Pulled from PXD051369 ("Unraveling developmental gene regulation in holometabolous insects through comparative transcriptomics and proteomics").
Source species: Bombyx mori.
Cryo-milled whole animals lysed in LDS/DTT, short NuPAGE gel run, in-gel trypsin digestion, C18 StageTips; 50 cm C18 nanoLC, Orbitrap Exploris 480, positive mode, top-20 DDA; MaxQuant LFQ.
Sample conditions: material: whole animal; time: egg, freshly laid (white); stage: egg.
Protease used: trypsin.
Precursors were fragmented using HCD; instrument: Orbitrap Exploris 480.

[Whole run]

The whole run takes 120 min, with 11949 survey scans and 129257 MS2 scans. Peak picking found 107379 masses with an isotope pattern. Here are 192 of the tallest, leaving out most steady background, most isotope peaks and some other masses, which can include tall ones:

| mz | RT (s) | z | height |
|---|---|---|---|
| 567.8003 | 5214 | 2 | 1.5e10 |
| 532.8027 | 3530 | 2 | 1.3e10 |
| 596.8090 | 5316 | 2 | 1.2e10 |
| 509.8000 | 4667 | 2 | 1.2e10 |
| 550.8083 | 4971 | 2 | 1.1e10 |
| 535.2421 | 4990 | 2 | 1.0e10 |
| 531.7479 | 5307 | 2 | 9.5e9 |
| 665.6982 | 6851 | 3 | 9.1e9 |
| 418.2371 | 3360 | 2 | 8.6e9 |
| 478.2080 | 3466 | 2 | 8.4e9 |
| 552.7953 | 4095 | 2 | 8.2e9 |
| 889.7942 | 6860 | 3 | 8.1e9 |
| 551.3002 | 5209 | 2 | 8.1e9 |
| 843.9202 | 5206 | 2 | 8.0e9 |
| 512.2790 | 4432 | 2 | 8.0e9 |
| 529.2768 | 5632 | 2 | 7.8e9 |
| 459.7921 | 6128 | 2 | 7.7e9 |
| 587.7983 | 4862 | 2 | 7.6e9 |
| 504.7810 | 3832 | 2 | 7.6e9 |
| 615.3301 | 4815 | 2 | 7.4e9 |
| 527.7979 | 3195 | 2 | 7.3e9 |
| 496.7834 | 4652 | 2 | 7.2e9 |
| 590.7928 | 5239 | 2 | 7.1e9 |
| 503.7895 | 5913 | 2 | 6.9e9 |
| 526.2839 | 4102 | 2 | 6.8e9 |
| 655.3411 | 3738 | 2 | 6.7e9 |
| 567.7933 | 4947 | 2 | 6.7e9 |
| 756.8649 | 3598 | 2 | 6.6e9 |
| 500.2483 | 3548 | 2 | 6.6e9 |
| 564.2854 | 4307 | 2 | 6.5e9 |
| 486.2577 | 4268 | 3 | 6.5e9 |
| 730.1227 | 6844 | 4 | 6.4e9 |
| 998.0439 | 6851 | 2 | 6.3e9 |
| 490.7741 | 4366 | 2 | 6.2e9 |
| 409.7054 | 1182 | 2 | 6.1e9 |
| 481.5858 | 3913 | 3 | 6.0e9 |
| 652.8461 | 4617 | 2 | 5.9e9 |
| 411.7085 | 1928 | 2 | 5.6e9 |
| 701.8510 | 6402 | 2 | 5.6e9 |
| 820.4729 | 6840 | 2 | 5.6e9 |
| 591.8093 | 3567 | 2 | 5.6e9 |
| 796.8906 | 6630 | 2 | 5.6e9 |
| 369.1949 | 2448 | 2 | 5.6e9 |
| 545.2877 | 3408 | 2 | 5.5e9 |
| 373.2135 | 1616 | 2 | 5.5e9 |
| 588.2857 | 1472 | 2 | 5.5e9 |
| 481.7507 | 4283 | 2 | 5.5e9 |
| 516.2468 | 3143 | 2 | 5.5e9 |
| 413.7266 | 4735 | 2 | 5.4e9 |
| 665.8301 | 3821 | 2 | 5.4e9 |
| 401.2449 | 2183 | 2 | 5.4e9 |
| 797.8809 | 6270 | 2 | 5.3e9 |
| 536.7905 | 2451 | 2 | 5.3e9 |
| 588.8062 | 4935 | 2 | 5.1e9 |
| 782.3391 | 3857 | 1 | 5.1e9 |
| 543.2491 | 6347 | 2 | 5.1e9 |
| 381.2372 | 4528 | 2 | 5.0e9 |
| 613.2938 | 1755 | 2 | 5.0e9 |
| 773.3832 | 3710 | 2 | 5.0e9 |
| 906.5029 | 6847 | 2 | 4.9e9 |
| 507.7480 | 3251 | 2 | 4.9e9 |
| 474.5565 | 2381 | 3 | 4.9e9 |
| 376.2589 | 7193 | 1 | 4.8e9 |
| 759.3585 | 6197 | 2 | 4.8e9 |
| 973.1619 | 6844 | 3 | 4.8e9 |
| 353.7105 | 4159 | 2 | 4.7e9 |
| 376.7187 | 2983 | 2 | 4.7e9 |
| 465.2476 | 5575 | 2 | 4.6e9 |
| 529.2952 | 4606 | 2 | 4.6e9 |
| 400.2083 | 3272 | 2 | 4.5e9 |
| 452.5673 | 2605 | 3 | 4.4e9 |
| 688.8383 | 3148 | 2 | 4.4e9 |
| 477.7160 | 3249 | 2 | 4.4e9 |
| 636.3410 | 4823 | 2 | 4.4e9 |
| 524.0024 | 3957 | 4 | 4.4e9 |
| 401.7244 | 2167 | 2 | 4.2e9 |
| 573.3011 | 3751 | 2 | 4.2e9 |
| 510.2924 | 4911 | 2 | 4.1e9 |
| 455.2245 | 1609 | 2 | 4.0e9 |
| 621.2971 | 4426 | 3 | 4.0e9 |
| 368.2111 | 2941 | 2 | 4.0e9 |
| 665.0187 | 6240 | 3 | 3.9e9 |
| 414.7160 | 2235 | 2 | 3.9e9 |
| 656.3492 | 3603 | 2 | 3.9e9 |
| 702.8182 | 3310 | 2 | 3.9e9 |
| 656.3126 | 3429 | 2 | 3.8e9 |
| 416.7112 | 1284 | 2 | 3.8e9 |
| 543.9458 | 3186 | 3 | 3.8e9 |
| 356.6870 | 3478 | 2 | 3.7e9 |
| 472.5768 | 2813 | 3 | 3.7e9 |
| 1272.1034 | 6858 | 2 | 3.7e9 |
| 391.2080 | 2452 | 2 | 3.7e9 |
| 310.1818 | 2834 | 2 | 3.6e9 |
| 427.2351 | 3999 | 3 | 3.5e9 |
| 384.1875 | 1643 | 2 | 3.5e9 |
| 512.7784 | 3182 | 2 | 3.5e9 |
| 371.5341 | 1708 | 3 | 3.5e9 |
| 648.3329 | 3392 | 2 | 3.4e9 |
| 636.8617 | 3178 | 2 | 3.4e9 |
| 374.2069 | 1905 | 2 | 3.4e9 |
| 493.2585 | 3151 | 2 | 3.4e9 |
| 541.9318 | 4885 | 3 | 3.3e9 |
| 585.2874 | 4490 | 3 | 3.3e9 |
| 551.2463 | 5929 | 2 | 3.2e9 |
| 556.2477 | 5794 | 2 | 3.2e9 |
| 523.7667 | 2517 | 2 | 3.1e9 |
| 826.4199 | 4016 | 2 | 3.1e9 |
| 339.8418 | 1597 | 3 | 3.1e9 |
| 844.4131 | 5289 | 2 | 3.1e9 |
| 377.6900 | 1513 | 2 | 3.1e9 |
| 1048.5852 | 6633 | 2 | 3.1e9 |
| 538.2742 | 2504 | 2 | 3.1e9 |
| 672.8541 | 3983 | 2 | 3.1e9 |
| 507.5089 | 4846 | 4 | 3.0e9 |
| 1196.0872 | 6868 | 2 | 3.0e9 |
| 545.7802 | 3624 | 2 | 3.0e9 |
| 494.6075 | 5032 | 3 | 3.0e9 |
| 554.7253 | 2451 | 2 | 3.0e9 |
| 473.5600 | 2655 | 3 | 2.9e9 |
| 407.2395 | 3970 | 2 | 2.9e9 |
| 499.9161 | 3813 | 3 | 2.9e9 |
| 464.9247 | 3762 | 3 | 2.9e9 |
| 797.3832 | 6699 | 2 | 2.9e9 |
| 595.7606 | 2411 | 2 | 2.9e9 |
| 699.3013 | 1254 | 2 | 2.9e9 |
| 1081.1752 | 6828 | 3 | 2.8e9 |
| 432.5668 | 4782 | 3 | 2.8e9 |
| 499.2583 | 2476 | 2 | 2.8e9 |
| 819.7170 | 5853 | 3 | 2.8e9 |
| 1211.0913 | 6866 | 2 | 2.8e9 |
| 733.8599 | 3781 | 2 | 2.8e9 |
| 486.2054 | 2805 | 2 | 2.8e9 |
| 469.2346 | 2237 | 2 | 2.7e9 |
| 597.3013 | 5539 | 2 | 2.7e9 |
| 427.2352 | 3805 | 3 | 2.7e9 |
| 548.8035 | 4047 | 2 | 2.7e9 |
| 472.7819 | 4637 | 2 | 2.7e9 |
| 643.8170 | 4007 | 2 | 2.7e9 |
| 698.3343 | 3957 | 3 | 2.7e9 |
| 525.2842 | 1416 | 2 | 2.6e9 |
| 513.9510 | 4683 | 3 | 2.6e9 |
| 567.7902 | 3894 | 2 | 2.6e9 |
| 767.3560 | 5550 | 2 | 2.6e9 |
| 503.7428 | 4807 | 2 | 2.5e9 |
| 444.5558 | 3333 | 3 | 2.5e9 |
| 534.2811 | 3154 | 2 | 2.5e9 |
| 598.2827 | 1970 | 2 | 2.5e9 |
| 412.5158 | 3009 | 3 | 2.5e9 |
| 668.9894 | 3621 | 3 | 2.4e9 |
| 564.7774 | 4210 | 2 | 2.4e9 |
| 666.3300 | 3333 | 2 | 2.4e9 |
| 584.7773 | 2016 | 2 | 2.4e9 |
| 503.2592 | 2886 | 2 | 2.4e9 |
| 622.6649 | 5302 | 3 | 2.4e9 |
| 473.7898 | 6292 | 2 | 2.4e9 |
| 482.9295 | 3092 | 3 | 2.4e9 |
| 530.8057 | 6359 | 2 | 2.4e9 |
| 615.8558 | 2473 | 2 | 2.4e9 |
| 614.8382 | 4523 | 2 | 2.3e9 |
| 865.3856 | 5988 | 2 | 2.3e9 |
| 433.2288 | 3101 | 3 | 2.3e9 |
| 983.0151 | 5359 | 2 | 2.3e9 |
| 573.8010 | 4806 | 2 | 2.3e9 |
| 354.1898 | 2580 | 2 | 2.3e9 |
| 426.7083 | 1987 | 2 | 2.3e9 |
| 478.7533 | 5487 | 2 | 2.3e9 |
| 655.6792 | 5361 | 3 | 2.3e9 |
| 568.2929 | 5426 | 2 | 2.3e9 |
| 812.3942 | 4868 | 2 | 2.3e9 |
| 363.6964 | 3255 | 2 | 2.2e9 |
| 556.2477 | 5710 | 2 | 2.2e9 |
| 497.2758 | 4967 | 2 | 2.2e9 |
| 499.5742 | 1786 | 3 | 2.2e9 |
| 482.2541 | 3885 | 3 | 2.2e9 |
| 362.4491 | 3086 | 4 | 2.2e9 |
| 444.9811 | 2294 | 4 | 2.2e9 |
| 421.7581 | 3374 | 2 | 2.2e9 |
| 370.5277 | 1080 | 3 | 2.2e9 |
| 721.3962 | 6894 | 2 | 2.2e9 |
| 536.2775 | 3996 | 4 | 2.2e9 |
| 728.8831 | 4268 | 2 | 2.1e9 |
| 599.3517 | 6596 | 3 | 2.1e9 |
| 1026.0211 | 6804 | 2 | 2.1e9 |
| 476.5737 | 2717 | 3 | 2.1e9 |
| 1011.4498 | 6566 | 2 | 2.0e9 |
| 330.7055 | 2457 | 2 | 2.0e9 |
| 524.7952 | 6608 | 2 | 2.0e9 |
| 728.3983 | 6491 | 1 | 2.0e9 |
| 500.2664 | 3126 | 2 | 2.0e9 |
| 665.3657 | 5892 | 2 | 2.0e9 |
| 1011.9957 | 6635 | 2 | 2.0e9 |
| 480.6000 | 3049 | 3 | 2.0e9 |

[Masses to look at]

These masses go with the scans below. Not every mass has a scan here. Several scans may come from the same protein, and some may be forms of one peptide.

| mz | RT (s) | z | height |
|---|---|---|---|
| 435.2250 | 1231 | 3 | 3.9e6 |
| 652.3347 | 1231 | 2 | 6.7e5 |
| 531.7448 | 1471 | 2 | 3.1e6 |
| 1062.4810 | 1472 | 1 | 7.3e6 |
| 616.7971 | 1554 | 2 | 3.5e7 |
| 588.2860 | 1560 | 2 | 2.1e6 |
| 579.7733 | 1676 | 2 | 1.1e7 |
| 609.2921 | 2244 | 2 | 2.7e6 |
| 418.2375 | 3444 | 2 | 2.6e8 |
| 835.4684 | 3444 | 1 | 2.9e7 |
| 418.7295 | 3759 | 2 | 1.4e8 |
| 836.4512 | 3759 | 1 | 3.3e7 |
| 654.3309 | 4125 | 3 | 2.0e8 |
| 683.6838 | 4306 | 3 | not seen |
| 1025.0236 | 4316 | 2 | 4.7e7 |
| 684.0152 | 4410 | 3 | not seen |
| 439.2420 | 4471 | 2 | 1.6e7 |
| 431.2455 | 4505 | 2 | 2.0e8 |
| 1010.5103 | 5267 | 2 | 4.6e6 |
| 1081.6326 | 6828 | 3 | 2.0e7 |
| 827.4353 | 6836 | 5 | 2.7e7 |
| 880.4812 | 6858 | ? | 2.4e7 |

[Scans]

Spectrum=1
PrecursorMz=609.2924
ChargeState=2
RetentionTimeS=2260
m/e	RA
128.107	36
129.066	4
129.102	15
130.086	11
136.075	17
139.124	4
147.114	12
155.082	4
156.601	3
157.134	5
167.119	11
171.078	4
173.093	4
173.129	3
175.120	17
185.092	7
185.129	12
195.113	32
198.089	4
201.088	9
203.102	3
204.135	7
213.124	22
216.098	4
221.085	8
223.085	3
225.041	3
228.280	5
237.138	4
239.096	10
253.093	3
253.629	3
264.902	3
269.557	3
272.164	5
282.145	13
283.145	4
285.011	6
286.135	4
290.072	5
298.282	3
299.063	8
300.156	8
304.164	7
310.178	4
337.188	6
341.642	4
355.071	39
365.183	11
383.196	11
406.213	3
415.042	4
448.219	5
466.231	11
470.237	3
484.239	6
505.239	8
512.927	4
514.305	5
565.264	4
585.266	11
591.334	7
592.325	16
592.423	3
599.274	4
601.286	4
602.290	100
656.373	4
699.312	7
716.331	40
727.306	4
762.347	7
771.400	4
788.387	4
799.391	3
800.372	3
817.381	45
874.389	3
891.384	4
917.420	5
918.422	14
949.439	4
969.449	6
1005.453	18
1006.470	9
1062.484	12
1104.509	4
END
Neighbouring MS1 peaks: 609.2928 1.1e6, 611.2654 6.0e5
Proposed peptide: [Acetyl]-LGSTTNPSNER
Match confidence: 0.85
Protein: Low molecular mass lipoprotein PBMHP-12 (P09335)
Fragment assignments: 128.107 [a(1)], 175.120 [y(1)], 185.092 [int(PS)], 185.129 [a(2)], 195.113 [b(2)-H2O], 198.089 [int(TN-H2O)], 203.102 [int(TT)], 213.124 [b(2)], 216.098 [int(TN)], 272.164 [a(3)], 282.145 [b(3)-H2O], 300.156 [b(3)], 304.164 [y(2)], 383.196 [b(4)-H2O], 484.239 [b(5)-H2O], 505.239 [y(4)], 585.266 [y(5)-NH3], 599.274 [b(6)-NH3], 602.290 [y(5)], 699.312 [y(6)-NH3], 716.331 [y(6)], 800.372 [b(8)], 817.381 [y(7)], 918.422 [y(8)], 1005.453 [y(9)], 1062.484 [y(10)]

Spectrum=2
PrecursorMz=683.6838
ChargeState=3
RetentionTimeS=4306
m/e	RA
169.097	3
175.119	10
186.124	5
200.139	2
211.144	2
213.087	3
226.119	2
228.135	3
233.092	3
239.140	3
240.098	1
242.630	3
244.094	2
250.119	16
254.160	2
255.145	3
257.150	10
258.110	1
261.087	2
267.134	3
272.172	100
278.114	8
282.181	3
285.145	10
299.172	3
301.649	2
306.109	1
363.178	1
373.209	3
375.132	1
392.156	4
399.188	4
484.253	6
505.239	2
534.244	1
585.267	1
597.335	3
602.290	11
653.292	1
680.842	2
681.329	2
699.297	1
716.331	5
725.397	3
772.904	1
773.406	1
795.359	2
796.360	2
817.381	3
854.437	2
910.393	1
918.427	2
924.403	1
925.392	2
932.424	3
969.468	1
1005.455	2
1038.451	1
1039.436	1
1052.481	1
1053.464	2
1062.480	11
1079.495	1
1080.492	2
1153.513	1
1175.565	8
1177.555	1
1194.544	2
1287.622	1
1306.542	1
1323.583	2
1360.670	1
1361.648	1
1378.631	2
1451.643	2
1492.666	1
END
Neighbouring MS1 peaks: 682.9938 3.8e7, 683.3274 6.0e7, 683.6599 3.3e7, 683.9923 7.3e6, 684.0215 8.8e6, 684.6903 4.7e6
Relative to scan 1, the neutral mass is about 831.46 Da heavier. Recurring here: that scan's y(1), y(5), y(6), y(7), y(8), y(9) and y(10).
Proposed peptide: NYNLALK[Carbamidomethyl]LGSTTNPSNER
Match confidence: 0.90
Protein: Low molecular mass lipoprotein PBMHP-12 (P09335)
Fragment assignments: 175.119 [y(1)], 250.119 [a(2)], 261.087 [b(2)-NH3], 278.114 [b(2)], 299.172 [int(NLA)], 301.649 [y(5)^2], 375.132 [b(3)-NH3], 392.156 [b(3)], 505.239 [b(4)], 585.267 [y(5)-NH3], 602.290 [y(5)], 680.842 [y(12)^2], 699.297 [y(6)-NH3], 716.331 [y(6)], 772.904 [b(14)^2], 773.406 [b(14)^2 13C], 817.381 [y(7)], 918.427 [y(8)], 1005.455 [y(9)], 1062.480 [y(10)], 1175.565 [y(11)], 1360.670 [y(12)]

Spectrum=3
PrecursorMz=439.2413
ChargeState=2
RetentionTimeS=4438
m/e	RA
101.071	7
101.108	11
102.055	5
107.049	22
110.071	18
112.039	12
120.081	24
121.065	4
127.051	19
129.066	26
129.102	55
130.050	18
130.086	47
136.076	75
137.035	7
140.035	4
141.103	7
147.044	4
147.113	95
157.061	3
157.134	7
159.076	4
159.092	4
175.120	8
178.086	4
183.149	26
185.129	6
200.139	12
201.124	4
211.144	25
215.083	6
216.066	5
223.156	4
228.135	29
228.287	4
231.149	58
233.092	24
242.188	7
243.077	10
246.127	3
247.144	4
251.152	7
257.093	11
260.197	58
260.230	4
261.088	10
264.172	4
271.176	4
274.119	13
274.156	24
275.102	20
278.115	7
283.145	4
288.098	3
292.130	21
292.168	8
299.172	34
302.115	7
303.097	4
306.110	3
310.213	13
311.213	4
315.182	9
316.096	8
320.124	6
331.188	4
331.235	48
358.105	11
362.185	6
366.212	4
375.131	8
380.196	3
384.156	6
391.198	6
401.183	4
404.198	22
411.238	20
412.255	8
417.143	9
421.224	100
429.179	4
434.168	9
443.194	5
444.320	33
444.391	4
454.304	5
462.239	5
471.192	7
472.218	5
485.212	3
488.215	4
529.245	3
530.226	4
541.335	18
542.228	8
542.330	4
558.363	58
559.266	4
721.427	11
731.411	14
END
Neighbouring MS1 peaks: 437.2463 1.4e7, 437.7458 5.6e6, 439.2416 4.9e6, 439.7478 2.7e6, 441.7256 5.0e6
Proposed peptide: [Acetyl]-NYNLALK
Match confidence: 0.60
Protein: Low molecular mass lipoprotein PBMHP-12 (P09335) (or a close relative), if the peptide is right
Fragment assignments: 101.108 [Imm-K], 129.066 [a(1)], 129.102 [y(1)-H2O], 130.086 [y(1)-NH3], 136.076 [Imm-Y], 147.113 [y(1)], 157.061 [b(1)], 242.188 [y(2)-H2O], 260.197 [y(2)], 292.130 [a(2)], 299.172 [int(NLA)], 302.115 [b(2)-H2O], 303.097 [b(2)-NH3], 320.124 [b(2)], 331.235 [y(3)], 391.198 [int(YNL)], 412.255 [int(NLAL)], 417.143 [b(3)-NH3], 434.168 [b(3)], 444.320 [y(4)], 462.239 [int(YNLA)], 529.245 [b(4)-H2O], 530.226 [b(4)-NH3], 541.335 [y(5)-NH3], 558.363 [y(5)], 721.427 [y(6)]

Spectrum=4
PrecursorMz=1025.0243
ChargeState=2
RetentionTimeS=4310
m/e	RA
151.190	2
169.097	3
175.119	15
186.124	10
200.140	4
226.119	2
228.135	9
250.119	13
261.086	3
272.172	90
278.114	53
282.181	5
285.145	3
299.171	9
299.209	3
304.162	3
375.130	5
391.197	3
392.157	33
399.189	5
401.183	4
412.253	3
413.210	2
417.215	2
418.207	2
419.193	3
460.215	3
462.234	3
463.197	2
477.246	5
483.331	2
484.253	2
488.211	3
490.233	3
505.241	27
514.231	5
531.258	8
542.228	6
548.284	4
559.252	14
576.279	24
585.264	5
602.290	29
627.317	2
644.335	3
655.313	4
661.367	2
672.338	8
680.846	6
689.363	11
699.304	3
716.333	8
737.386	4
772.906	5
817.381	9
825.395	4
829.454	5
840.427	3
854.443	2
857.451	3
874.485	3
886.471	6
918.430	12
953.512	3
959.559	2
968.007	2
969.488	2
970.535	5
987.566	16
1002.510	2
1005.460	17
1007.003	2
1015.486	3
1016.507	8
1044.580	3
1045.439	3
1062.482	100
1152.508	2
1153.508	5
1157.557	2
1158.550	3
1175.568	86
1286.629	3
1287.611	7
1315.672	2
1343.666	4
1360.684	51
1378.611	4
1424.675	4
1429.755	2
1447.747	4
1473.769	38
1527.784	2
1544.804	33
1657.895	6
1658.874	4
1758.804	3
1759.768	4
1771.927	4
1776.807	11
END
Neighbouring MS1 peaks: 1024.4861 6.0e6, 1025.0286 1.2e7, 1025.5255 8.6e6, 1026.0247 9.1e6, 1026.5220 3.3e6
The same neutral mass as scan 2, in a different charge state and at about the same time. The peaks in common include scan 2's y(6), y(7), y(8), y(9), y(10), y(11), y(12) and y(12)^2.
Proposed peptide: NYNLALK[Carbamidomethyl]LGSTTNPSNER
Match confidence: 0.90
Protein: Low molecular mass lipoprotein PBMHP-12 (P09335)
Fragment assignments: 175.119 [y(1)], 200.140 [int(NL-CO)], 228.135 [int(NL)], 250.119 [a(2)], 261.086 [b(2)-NH3], 278.114 [b(2)], 299.171 [int(NLA)], 299.209 [int(LK[Carbamidomethyl])], 304.162 [y(2)], 375.130 [b(3)-NH3], 391.197 [int(YNL)], 392.157 [b(3)], 401.183 [y(3)-NH3], 412.253 [int(NLAL)], 418.207 [y(3)], 462.234 [int(YNLA)], 477.246 [a(4)], 483.331 [int(LALK[Carbamidomethyl])], 488.211 [b(4)-NH3], 505.241 [b(4)], 548.284 [a(5)], 559.252 [b(5)-NH3], 576.279 [b(5)], 585.264 [y(5)-NH3], 602.290 [y(5)], 661.367 [a(6)], 672.338 [b(6)-NH3], 680.846 [y(12)^2], 689.363 [b(6)], 699.304 [y(6)-NH3], 716.333 [y(6)], 737.386 [y(13)^2], 772.906 [b(14)^2], 817.381 [y(7)], 829.454 [y(15)^2], 857.451 [b(7)-NH3], 874.485 [b(7)], 886.471 [y(16)^2], 918.430 [y(8)], 968.007 [y(17)^2], 970.535 [b(8)-NH3], 987.566 [b(8)], 1005.460 [y(9)], 1016.507 [prec-NH3^2], 1044.580 [b(9)], 1062.482 [y(10)], 1157.557 [y(11)-H2O], 1158.550 [y(11)-NH3], 1175.568 [y(11)], 1343.666 [y(12)-NH3], 1360.684 [y(12)], 1429.755 [b(13)-H2O], 1447.747 [b(13)], 1473.769 [y(13)], 1527.784 [b(14)-NH3], 1544.804 [b(14)], 1657.895 [y(15)], 1771.927 [y(16)]

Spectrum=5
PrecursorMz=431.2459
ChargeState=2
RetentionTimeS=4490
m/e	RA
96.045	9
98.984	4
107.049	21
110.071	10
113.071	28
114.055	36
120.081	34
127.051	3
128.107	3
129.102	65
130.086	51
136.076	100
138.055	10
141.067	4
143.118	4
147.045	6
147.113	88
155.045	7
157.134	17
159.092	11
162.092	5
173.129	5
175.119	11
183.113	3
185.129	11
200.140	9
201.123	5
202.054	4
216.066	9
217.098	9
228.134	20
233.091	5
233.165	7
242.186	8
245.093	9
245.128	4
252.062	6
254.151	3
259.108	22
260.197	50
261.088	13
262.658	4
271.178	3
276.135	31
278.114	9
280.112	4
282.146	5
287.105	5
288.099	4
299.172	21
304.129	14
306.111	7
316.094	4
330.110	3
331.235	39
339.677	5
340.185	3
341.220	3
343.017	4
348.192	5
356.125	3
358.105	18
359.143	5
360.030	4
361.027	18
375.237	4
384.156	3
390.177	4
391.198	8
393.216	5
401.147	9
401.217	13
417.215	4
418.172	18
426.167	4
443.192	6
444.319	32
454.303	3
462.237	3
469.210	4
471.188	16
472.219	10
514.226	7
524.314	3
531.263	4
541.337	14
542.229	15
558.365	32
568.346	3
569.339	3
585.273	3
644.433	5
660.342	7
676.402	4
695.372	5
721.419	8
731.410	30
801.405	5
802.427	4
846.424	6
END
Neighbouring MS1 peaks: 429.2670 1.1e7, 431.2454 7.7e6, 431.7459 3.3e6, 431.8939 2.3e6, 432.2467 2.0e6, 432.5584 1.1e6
Proposed peptide: [Delta:H(2)C(2)]-NYNLALK
Match confidence: 0.75
Protein: Low molecular mass lipoprotein PBMHP-12 (P09335) (or a close relative), if the peptide is right
Fragment assignments: 113.071 [a(1)], 129.102 [y(1)-H2O], 130.086 [y(1)-NH3], 136.076 [Imm-Y], 141.067 [b(1)], 147.113 [y(1)], 157.134 [int(LA-CO)], 185.129 [int(LA)], 200.140 [int(NL-CO)], 228.134 [int(NL)], 242.186 [y(2)-H2O], 260.197 [y(2)], 276.135 [a(2)], 278.114 [int(YN)], 287.105 [b(2)-NH3], 299.172 [int(NLA)], 304.129 [b(2)], 331.235 [y(3)], 390.177 [a(3)], 391.198 [int(YNL)], 401.147 [b(3)-NH3], 418.172 [b(3)], 444.319 [y(4)], 462.237 [int(YNLA)], 514.226 [b(4)-NH3], 531.263 [b(4)], 541.337 [y(5)-NH3], 558.365 [y(5)], 585.273 [b(5)-NH3], 721.419 [y(6)]

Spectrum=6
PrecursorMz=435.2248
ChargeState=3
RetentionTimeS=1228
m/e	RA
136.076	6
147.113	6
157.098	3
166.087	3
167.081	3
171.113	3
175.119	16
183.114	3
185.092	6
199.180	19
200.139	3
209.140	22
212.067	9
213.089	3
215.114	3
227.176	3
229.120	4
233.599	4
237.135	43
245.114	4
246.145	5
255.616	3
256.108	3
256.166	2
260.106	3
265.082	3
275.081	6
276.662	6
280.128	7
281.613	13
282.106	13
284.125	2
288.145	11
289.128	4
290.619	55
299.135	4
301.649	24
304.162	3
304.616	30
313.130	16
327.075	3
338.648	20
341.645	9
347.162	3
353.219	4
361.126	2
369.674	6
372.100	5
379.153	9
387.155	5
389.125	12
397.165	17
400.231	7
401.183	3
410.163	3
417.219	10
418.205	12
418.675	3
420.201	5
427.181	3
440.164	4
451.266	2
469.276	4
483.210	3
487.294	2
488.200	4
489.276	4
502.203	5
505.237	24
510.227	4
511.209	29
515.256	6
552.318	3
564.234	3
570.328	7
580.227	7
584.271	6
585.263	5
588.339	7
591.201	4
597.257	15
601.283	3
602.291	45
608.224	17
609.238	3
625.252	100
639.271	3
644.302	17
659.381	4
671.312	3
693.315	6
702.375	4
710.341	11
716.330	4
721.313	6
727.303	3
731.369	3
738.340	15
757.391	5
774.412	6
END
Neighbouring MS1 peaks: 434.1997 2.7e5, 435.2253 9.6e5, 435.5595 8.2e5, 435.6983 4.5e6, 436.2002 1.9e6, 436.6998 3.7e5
Relative to scan 2, this peptide measures about 745.38 Da lighter. Recurring here: that scan's y(1), y(5), y(5)^2 and y(6).
Proposed peptide: KLGSTTNPSNER
Match confidence: 0.99
Protein: Low molecular mass lipoprotein PBMHP-12 (P09335)
Fragment assignments: 175.119 [y(1)], 301.649 [y(5)^2], 304.162 [y(2)], 401.183 [y(3)-NH3], 418.205 [y(3)], 469.276 [b(5)-H2O], 505.237 [y(4)], 570.328 [b(6)-H2O], 585.263 [y(5)-NH3], 588.339 [b(6)], 602.291 [y(5)], 702.375 [b(7)], 716.330 [y(6)]

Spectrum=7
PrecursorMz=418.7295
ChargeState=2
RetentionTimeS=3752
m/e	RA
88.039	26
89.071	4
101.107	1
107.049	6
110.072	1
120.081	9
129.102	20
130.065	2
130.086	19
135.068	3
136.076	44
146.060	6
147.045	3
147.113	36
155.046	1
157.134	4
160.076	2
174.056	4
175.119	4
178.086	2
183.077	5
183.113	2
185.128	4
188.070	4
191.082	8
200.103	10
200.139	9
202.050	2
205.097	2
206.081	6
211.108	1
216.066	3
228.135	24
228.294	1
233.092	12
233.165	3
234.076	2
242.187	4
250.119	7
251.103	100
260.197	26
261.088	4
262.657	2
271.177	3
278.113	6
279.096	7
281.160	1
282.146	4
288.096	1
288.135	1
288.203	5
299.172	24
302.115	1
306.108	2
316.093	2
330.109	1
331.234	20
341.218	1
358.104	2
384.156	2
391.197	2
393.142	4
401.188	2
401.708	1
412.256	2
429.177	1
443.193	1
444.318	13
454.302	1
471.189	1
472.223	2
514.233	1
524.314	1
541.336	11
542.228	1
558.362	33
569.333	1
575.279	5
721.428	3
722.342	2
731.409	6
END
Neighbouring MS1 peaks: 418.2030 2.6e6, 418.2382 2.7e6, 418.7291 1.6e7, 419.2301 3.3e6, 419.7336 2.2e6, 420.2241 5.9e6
Proposed peptide: N[Deamidated]YNLALK
Match confidence: 0.99
Protein: Low molecular mass lipoprotein PBMHP-12 (P09335) (or a close relative)
Fragment assignments: 88.039 [a(1)], 101.107 [Imm-K], 129.102 [y(1)-H2O], 130.086 [y(1)-NH3], 136.076 [Imm-Y], 147.113 [y(1)], 157.134 [int(LA-CO)], 185.128 [int(LA)], 200.139 [int(NL-CO)], 228.135 [int(NL)], 242.187 [y(2)-H2O], 250.119 [int(YN-CO)], 251.103 [a(2)], 260.197 [y(2)], 261.088 [b(2)-H2O], 278.113 [int(YN)], 279.096 [b(2)], 299.172 [int(NLA)], 331.234 [y(3)], 391.197 [int(YNL)], 393.142 [b(3)], 412.256 [int(NLAL)], 444.318 [y(4)], 541.336 [y(5)-NH3], 558.362 [y(5)], 721.428 [y(6)]

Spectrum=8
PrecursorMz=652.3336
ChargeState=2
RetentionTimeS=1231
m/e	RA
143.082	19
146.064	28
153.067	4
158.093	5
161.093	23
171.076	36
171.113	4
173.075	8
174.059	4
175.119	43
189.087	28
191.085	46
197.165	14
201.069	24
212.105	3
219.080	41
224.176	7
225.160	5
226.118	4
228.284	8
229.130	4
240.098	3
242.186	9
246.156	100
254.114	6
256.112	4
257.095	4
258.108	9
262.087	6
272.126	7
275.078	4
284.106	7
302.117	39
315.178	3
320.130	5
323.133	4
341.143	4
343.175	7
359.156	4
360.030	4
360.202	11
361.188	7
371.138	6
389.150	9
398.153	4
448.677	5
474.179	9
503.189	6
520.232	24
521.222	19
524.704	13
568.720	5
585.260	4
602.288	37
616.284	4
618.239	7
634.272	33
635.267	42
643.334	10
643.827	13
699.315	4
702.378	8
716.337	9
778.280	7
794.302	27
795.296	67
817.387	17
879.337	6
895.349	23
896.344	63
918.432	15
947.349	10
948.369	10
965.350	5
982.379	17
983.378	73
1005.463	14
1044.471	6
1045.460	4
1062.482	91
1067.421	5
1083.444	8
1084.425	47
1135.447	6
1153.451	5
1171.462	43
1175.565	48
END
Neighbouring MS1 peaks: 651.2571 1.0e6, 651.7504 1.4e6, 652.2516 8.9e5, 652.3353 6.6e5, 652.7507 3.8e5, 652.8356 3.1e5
The same neutral mass as scan 6, in a different charge state and at about the same time. The peaks in common include that scan's b(7), y(1), y(5) and y(6).
Proposed peptide: KLGSTTNPSNER
Match confidence: 0.99
Protein: Low molecular mass lipoprotein PBMHP-12 (P09335)
Fragment assignments: 158.093 [y(1)-NH3], 175.119 [y(1)], 224.176 [b(2)-H2O], 225.160 [b(2)-NH3], 242.186 [b(2)], 343.175 [b(7)-NH3^2], 585.260 [y(5)-NH3], 602.288 [y(5)], 643.334 [prec-H2O^2], 643.827 [prec-NH3^2], 702.378 [b(7)], 716.337 [y(6)], 817.387 [y(7)], 918.432 [y(8)], 1005.463 [y(9)], 1044.471 [y(10)-H2O], 1045.460 [y(10)-NH3], 1062.482 [y(10)], 1175.565 [y(11)]

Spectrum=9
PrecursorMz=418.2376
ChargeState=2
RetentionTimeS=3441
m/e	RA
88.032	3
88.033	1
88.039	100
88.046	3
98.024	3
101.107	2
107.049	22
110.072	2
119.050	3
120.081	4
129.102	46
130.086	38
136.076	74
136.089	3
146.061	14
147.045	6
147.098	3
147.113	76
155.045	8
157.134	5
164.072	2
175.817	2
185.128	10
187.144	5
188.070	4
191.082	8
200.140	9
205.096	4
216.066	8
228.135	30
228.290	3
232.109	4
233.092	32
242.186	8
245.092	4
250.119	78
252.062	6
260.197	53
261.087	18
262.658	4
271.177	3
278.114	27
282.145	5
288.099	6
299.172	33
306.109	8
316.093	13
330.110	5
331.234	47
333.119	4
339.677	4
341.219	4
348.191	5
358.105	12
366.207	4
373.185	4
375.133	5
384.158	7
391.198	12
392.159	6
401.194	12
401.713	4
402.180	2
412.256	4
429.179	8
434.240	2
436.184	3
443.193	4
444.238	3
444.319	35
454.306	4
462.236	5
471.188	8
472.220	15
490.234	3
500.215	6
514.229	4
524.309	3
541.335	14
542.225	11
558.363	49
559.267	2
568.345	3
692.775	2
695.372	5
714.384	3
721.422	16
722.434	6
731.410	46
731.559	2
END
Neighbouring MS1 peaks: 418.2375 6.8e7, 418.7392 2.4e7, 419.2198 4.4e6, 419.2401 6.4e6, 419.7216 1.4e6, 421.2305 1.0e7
Relative to scan 7, this peptide measures about 0.98 Da lighter. The peaks in common include that scan's y(1), y(2), y(3), y(4), y(5) and y(6). Moved by the same mass: scan 7's b(2) to 278.114, b(3) to 392.159.
Proposed peptide: NYNLALK
Match confidence: 0.99
Protein: Low molecular mass lipoprotein PBMHP-12 (P09335) (or a close relative)
Fragment assignments: 101.107 [Imm-K], 129.102 [y(1)-H2O], 130.086 [y(1)-NH3], 136.076 [Imm-Y], 147.113 [y(1)], 157.134 [int(LA-CO)], 185.128 [int(LA)], 200.140 [int(NL-CO)], 228.135 [int(NL)], 242.186 [y(2)-H2O], 250.119 [a(2)], 260.197 [y(2)], 261.087 [b(2)-NH3], 278.114 [b(2)], 299.172 [int(NLA)], 331.234 [y(3)], 375.133 [b(3)-NH3], 391.198 [int(YNL)], 392.159 [b(3)], 412.256 [int(NLAL)], 444.319 [y(4)], 462.236 [int(YNLA)], 541.335 [y(5)-NH3], 558.363 [y(5)], 721.422 [y(6)]

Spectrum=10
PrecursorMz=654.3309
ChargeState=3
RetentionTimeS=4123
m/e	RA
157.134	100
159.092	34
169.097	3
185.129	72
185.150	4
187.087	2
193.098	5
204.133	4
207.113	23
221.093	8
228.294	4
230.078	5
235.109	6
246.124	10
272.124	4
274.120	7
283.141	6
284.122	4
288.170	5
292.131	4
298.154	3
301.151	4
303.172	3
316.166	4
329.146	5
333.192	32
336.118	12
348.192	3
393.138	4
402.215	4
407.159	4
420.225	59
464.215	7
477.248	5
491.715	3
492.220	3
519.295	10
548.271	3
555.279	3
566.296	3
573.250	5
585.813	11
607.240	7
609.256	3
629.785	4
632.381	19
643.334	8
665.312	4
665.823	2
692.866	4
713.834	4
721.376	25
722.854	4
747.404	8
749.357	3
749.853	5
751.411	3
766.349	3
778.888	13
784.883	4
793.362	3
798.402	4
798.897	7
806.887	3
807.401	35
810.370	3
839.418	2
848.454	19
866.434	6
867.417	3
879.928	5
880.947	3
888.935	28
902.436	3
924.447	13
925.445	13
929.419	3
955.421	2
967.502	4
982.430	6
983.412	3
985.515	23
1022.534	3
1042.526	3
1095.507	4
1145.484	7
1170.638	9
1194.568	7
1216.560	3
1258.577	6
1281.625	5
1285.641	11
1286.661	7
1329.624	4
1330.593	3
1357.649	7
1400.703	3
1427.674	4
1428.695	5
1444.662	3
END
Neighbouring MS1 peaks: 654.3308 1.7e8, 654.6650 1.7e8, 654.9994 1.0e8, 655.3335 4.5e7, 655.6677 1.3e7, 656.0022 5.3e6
Proposed peptide: IAYGDGVDK[Carbamidomethyl]HTDLVSWK
Match confidence: 0.75
Protein: Low molecular mass lipoprotein PBMHP-12 (P09335), if the peptide is right
Fragment assignments: 157.134 [a(2)], 159.092 [Imm-W], 185.129 [b(2)], 193.098 [int(YG-CO)], 207.113 [int(AY-CO)], 221.093 [int(YG)], 230.078 [int(GDG)], 235.109 [int(AY)], 246.124 [int(SW-CO)], 272.124 [int(DGV)], 274.120 [int(SW)], 292.131 [int(AYG)], 301.151 [int(DK[Carbamidomethyl])], 316.166 [y(2)-NH3], 329.146 [int(GDGV)], 333.192 [y(2)], 336.118 [int(YGD)], 348.192 [b(3)], 393.138 [int(YGDG)], 402.215 [y(3)-H2O], 407.159 [int(AYGD)], 420.225 [y(3)], 519.295 [y(4)], 548.271 [b(10)-H2O^2], 585.813 [y(9)^2], 632.381 [y(5)], 643.334 [y(10)^2], 665.312 [b(12)^2], 692.866 [y(11)^2], 721.376 [y(12)^2], 747.404 [y(6)], 778.888 [y(13)^2], 798.402 [y(14)-H2O^2], 798.897 [y(14)-NH3^2], 807.401 [y(14)^2], 848.454 [y(7)], 879.928 [y(15)-H2O^2], 888.935 [y(15)^2], 924.447 [y(16)^2], 967.502 [y(8)-H2O], 985.515 [y(8)], 1095.507 [b(10)-H2O], 1170.638 [y(9)], 1285.641 [y(10)], 1329.624 [b(12)]

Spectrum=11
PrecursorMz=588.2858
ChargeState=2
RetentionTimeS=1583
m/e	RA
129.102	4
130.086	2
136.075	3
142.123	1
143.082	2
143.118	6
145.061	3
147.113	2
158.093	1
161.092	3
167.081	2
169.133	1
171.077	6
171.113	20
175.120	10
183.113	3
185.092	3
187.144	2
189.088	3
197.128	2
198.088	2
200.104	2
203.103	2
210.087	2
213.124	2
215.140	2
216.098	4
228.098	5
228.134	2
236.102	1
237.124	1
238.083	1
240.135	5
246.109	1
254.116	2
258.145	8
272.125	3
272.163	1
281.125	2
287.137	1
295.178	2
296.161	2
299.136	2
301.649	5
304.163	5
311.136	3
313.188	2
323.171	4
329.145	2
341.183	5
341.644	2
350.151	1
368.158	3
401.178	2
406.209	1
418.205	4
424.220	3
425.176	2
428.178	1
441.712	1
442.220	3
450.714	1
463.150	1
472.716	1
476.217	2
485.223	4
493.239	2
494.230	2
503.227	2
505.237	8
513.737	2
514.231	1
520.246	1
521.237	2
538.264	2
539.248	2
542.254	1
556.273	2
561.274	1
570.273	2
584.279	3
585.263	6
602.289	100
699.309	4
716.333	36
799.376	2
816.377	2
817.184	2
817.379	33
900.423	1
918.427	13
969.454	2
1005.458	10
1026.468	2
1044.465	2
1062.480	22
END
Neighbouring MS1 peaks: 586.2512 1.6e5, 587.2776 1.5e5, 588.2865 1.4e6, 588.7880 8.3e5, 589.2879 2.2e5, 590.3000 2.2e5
Relative to scan 1, the neutral mass is about 42.01 Da lighter. Recurring here: scan 1's y(2), y(4), y(5), y(6), y(7), y(8), y(9) and y(10). Moved by the same mass: scan 1's b(2) to 171.113, b(3) to 258.145.
Proposed peptide: LGSTTNPSNER
Match confidence: 0.99
Protein: Low molecular mass lipoprotein PBMHP-12 (P09335)
Fragment assignments: 143.118 [a(2)], 145.061 [int(GS)], 158.093 [y(1)-NH3], 161.092 [int(ST-CO)], 167.081 [int(PS-H2O)], 171.077 [int(ST-H2O)], 171.113 [b(2)], 175.120 [y(1)], 185.092 [int(PS)], 189.088 [int(ST)], 198.088 [int(TN-H2O)], 203.103 [int(TT)], 216.098 [int(TN)], 228.098 [int(GST-H2O)], 240.135 [b(3)-H2O], 246.109 [int(GST)], 258.145 [b(3)], 281.125 [int(NPS-H2O)], 287.137 [y(2)-NH3], 299.136 [int(NPS)], 301.649 [y(5)^2], 304.163 [y(2)], 341.183 [b(4)-H2O], 401.178 [y(3)-NH3], 418.205 [y(3)], 428.178 [int(PSNE)], 450.714 [y(8)-H2O^2], 494.230 [y(9)-H2O^2], 505.237 [y(4)], 556.273 [b(6)-H2O], 584.279 [y(5)-H2O], 585.263 [y(5)-NH3], 602.289 [y(5)], 699.309 [y(6)-NH3], 716.333 [y(6)], 799.376 [y(7)-H2O], 817.379 [y(7)], 900.423 [y(8)-H2O], 918.427 [y(8)], 1005.458 [y(9)], 1044.465 [y(10)-H2O], 1062.480 [y(10)]

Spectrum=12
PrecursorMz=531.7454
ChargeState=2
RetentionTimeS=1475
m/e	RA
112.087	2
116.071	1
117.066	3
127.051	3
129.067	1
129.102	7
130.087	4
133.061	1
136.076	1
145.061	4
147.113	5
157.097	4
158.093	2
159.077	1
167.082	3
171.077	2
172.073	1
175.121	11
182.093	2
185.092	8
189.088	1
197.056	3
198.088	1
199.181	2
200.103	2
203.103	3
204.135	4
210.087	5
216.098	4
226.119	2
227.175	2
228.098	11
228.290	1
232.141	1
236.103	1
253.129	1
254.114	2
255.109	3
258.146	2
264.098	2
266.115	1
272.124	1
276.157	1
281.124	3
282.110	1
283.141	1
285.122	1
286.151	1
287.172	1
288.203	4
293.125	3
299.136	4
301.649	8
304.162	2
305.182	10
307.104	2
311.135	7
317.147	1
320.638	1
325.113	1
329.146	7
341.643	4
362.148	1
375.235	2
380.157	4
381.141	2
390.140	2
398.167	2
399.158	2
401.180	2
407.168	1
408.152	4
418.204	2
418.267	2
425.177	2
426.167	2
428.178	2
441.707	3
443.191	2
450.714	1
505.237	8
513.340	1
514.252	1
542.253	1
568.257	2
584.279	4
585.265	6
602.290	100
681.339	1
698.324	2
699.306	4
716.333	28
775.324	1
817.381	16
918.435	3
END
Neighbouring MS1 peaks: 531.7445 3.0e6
Relative to scan 11, the neutral mass is about 113.08 Da lighter. Shared peaks include that scan's y(2), y(3), y(4), y(5), y(5)^2, y(6), y(7) and y(8). Shifted by that mass: scan 11's b(3) to 145.061 (b(2) here).
Proposed peptide: GSTTNPSNER
Match confidence: 0.99
Protein: Low molecular mass lipoprotein PBMHP-12 (P09335)
Fragment assignments: 112.087 [Imm-R-NH3], 117.066 [a(2)], 127.051 [b(2)-H2O], 145.061 [b(2)], 157.097 [int(PS-CO)], 158.093 [y(1)-NH3], 167.082 [int(PS-H2O)], 171.077 [int(ST-H2O)], 175.121 [y(1)], 185.092 [int(PS)], 189.088 [int(ST)], 198.088 [int(TN-H2O)], 203.103 [int(TT)], 216.098 [int(TN)], 228.098 [b(3)-H2O], 281.124 [int(NPS-H2O)], 286.151 [y(2)-H2O], 299.136 [int(NPS)], 301.649 [y(5)^2], 304.162 [y(2)], 317.147 [int(TTN)], 329.146 [b(4)-H2O], 401.180 [y(3)-NH3], 418.204 [y(3)], 428.178 [int(PSNE)], 443.191 [b(5)-H2O], 450.714 [y(8)-H2O^2], 505.237 [y(4)], 584.279 [y(5)-H2O], 585.265 [y(5)-NH3], 602.290 [y(5)], 698.324 [y(6)-H2O], 699.306 [y(6)-NH3], 716.333 [y(6)], 817.381 [y(7)], 918.435 [y(8)]

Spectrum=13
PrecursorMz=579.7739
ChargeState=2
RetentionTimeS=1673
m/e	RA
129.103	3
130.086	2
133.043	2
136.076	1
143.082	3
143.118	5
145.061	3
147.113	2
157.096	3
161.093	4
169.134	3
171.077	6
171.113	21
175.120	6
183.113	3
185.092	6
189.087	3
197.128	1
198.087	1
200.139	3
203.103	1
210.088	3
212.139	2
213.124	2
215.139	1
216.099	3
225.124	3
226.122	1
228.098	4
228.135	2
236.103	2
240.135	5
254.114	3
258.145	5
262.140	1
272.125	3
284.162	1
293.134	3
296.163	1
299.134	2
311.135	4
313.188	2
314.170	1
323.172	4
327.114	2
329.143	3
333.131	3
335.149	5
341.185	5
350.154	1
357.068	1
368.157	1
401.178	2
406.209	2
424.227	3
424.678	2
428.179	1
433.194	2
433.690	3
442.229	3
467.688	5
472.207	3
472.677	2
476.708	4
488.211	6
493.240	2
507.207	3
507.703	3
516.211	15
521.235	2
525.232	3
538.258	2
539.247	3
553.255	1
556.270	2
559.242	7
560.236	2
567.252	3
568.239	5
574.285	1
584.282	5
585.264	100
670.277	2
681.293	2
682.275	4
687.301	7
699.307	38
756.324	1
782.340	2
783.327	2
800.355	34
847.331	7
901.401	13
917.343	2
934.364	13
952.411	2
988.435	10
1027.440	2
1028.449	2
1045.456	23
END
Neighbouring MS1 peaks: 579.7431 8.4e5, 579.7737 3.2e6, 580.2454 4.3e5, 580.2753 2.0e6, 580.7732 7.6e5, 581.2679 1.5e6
Relative to scan 11, this peptide measures about 17.02 Da lighter. Shared peaks include that scan's b(2), b(3) and y(1). Moved by the same mass, divided by the ion's charge: scan 11's y(3) to 401.178, y(4) to 488.211, y(5) to 585.264, y(5)^2 to 293.134, y(6) to 699.307.
Proposed peptide: LGSTTNPSN[Ammonia-loss]ER
Match confidence: 0.70
Protein: Low molecular mass lipoprotein PBMHP-12 (P09335), if the peptide is right
Fragment assignments: 143.118 [a(2)], 145.061 [int(GS)], 157.096 [int(PS-CO)], 161.093 [int(ST-CO)], 171.077 [int(ST-H2O)], 171.113 [b(2)], 175.120 [y(1)], 185.092 [int(PS)], 189.087 [int(ST)], 198.087 [int(TN-H2O)], 203.103 [int(TT)], 216.099 [int(TN)], 240.135 [b(3)-H2O], 258.145 [b(3)], 293.134 [y(5)^2], 299.134 [int(NPS)], 341.185 [b(4)-H2O], 350.154 [y(6)^2], 401.178 [y(3)], 442.229 [b(5)-H2O], 488.211 [y(4)], 556.270 [b(6)-H2O], 567.252 [y(5)-H2O], 568.239 [y(5)-NH3], 574.285 [b(6)], 585.264 [y(5)], 681.293 [y(6)-H2O], 682.275 [y(6)-NH3], 699.307 [y(6)], 782.340 [y(7)-H2O], 783.327 [y(7)-NH3], 800.355 [y(7)], 901.401 [y(8)], 988.435 [y(9)], 1027.440 [y(10)-H2O], 1028.449 [y(10)-H2O 13C], 1045.456 [y(10)]

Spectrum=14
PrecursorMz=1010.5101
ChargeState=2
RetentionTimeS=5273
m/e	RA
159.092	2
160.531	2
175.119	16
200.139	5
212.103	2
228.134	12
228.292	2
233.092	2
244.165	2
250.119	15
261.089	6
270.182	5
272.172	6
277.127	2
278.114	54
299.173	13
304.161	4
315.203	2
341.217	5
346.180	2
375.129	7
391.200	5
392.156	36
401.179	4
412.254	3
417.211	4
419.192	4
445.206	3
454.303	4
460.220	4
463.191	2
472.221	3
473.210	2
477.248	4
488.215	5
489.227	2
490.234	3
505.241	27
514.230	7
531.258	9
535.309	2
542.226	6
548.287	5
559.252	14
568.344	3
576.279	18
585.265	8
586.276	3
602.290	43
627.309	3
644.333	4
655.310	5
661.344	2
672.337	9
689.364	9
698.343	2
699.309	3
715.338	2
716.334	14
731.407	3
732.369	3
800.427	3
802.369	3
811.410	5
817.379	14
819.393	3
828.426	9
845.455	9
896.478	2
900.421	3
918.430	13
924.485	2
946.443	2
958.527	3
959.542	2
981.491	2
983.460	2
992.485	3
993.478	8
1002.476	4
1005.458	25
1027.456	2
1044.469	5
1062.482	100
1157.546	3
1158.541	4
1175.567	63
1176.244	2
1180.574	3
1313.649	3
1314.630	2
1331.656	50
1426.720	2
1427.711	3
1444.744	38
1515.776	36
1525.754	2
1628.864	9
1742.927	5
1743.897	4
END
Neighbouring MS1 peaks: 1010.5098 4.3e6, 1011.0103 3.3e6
Against scan 2, the neutral mass is about 29.02 Da lighter. Recurring here: that scan's y(1), y(5), y(6), y(7), y(8), y(9), y(10) and y(11). Moved by the same mass: that scan's y(12) to 1331.656.
Proposed peptide: NYNLALK[Formyl]LGSTTNPSNER
Match confidence: 0.90
Protein: Low molecular mass lipoprotein PBMHP-12 (P09335)
Fragment assignments: 175.119 [y(1)], 200.139 [int(NL-CO)], 212.103 [int(NP)], 228.134 [int(NL)], 250.119 [a(2)], 261.089 [b(2)-NH3], 270.182 [int(LK[Formyl])], 278.114 [b(2)], 299.173 [int(NLA)], 304.161 [y(2)], 341.217 [int(ALK[Formyl])], 375.129 [b(3)-NH3], 391.200 [int(YNL)], 392.156 [b(3)], 401.179 [y(3)-NH3], 412.254 [int(NLAL)], 454.303 [int(LALK[Formyl])], 477.248 [a(4)], 488.215 [b(4)-NH3], 505.241 [b(4)], 548.287 [a(5)], 559.252 [b(5)-NH3], 576.279 [b(5)], 585.265 [y(5)-NH3], 602.290 [y(5)], 644.333 [b(12)-NH3^2], 672.337 [b(6)-NH3], 689.364 [b(6)], 699.309 [y(6)-NH3], 716.334 [y(6)], 817.379 [y(7)], 828.426 [b(7)-NH3], 845.455 [b(7)], 900.421 [y(8)-H2O], 918.430 [y(8)], 1005.458 [y(9)], 1044.469 [y(10)-H2O], 1062.482 [y(10)], 1157.546 [y(11)-H2O], 1158.541 [y(11)-NH3], 1175.567 [y(11)], 1313.649 [y(12)-H2O], 1314.630 [y(12)-NH3], 1331.656 [y(12)], 1426.720 [y(13)-H2O], 1427.711 [y(13)-NH3], 1444.744 [y(13)], 1515.776 [b(14)], 1628.864 [y(15)]

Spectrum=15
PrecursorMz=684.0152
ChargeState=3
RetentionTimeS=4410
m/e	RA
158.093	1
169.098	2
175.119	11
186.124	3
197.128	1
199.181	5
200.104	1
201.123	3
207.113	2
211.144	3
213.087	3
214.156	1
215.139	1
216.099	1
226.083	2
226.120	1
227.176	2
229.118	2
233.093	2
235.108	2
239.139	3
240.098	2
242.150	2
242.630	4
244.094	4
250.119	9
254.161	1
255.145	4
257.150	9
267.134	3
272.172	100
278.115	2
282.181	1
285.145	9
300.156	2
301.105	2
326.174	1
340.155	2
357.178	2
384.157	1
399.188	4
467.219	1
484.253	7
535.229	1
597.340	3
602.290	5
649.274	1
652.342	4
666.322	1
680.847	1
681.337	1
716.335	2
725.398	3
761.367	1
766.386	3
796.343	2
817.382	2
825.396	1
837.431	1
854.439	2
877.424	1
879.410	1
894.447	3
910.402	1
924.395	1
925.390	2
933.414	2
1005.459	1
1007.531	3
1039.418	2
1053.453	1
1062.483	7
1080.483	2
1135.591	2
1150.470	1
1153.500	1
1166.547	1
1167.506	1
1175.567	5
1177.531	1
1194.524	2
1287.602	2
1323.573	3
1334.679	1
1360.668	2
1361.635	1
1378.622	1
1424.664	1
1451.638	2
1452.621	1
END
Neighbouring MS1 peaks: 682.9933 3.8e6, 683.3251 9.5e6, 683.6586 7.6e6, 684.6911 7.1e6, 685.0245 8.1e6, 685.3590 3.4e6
Proposed peptide: NYNLALK[Carboxymethyl]LGSTTNPSNER
Match confidence: 0.35
Protein: Low molecular mass lipoprotein PBMHP-12 (P09335), if the peptide is right
Fragment assignments: 158.093 [y(1)-NH3], 175.119 [y(1)], 250.119 [a(2)], 278.115 [b(2)], 602.290 [y(5)], 681.337 [y(12)^2], 716.335 [y(6)], 817.382 [y(7)], 1005.459 [y(9)], 1062.483 [y(10)], 1175.567 [y(11)]

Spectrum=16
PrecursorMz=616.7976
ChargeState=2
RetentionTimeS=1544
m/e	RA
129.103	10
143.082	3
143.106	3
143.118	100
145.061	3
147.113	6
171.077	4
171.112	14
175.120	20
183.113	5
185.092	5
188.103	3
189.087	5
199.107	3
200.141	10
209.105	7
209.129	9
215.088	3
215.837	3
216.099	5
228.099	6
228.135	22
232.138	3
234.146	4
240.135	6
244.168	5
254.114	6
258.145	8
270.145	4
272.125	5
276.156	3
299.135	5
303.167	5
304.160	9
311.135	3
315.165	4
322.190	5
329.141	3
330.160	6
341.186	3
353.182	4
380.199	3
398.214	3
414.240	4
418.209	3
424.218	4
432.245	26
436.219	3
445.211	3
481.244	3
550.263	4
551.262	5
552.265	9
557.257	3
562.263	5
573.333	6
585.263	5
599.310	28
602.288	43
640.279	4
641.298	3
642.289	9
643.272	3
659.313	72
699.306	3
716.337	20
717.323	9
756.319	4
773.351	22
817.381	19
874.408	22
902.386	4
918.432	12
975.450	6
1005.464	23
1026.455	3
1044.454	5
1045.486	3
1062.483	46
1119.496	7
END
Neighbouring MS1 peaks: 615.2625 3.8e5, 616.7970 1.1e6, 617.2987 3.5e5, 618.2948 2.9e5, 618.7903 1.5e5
Proposed peptide: no confident match

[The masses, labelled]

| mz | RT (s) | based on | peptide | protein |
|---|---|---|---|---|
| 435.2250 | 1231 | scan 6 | KLGSTTNPSNER | Low molecular mass lipoprotein PBMHP-12 (P09335) |
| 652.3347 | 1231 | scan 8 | KLGSTTNPSNER | Low molecular mass lipoprotein PBMHP-12 (P09335) |
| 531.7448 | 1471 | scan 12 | GSTTNPSNER | Low molecular mass lipoprotein PBMHP-12 (P09335) |
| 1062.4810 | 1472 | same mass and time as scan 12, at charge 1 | GSTTNPSNER | Low molecular mass lipoprotein PBMHP-12 (P09335) |
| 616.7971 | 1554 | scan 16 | unlabelled | - |
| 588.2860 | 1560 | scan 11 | LGSTTNPSNER | Low molecular mass lipoprotein PBMHP-12 (P09335) |
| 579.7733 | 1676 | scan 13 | LGSTTNPSN[Ammonia-loss]ER (uncertain) | Low molecular mass lipoprotein PBMHP-12 (P09335), if the peptide is right |
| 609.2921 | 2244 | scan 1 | [Acetyl]-LGSTTNPSNER | Low molecular mass lipoprotein PBMHP-12 (P09335) |
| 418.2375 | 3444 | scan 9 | NYNLALK | Low molecular mass lipoprotein PBMHP-12 (P09335) (or a close relative) |
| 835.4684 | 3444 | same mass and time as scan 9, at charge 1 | NYNLALK | Low molecular mass lipoprotein PBMHP-12 (P09335) (or a close relative) |
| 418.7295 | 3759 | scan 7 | N[Deamidated]YNLALK | Low molecular mass lipoprotein PBMHP-12 (P09335) (or a close relative) |
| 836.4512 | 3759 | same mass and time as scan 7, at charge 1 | N[Deamidated]YNLALK | Low molecular mass lipoprotein PBMHP-12 (P09335) (or a close relative) |
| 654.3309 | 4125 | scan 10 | IAYGDGVDK[Carbamidomethyl]HTDLVSWK (uncertain) | Low molecular mass lipoprotein PBMHP-12 (P09335), if the peptide is right |
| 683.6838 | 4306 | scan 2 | NYNLALK[Carbamidomethyl]LGSTTNPSNER | Low molecular mass lipoprotein PBMHP-12 (P09335) |
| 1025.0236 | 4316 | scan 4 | NYNLALK[Carbamidomethyl]LGSTTNPSNER | Low molecular mass lipoprotein PBMHP-12 (P09335) |
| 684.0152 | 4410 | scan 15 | NYNLALK[Carboxymethyl]LGSTTNPSNER (only a guess) | Low molecular mass lipoprotein PBMHP-12 (P09335), if the peptide is right |
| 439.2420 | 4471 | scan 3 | [Acetyl]-NYNLALK (uncertain) | Low molecular mass lipoprotein PBMHP-12 (P09335) (or a close relative), if the peptide is right |
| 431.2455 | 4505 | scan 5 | [Delta:H(2)C(2)]-NYNLALK (uncertain) | Low molecular mass lipoprotein PBMHP-12 (P09335) (or a close relative), if the peptide is right |
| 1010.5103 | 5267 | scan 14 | NYNLALK[Formyl]LGSTTNPSNER | Low molecular mass lipoprotein PBMHP-12 (P09335) |
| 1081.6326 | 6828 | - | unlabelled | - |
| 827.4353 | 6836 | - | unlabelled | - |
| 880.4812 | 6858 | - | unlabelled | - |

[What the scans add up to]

- Scans 1, 2, 4, 6, 7, 8, 9, 11, 12 and 14: 5 peptides of Low molecular mass lipoprotein PBMHP-12 (P09335). These scans cover residues 119-136 of its 264 residues. 1 of the peptides could also come from a close relative. Scans 3, 5, 10, 13 and 15 may belong here too.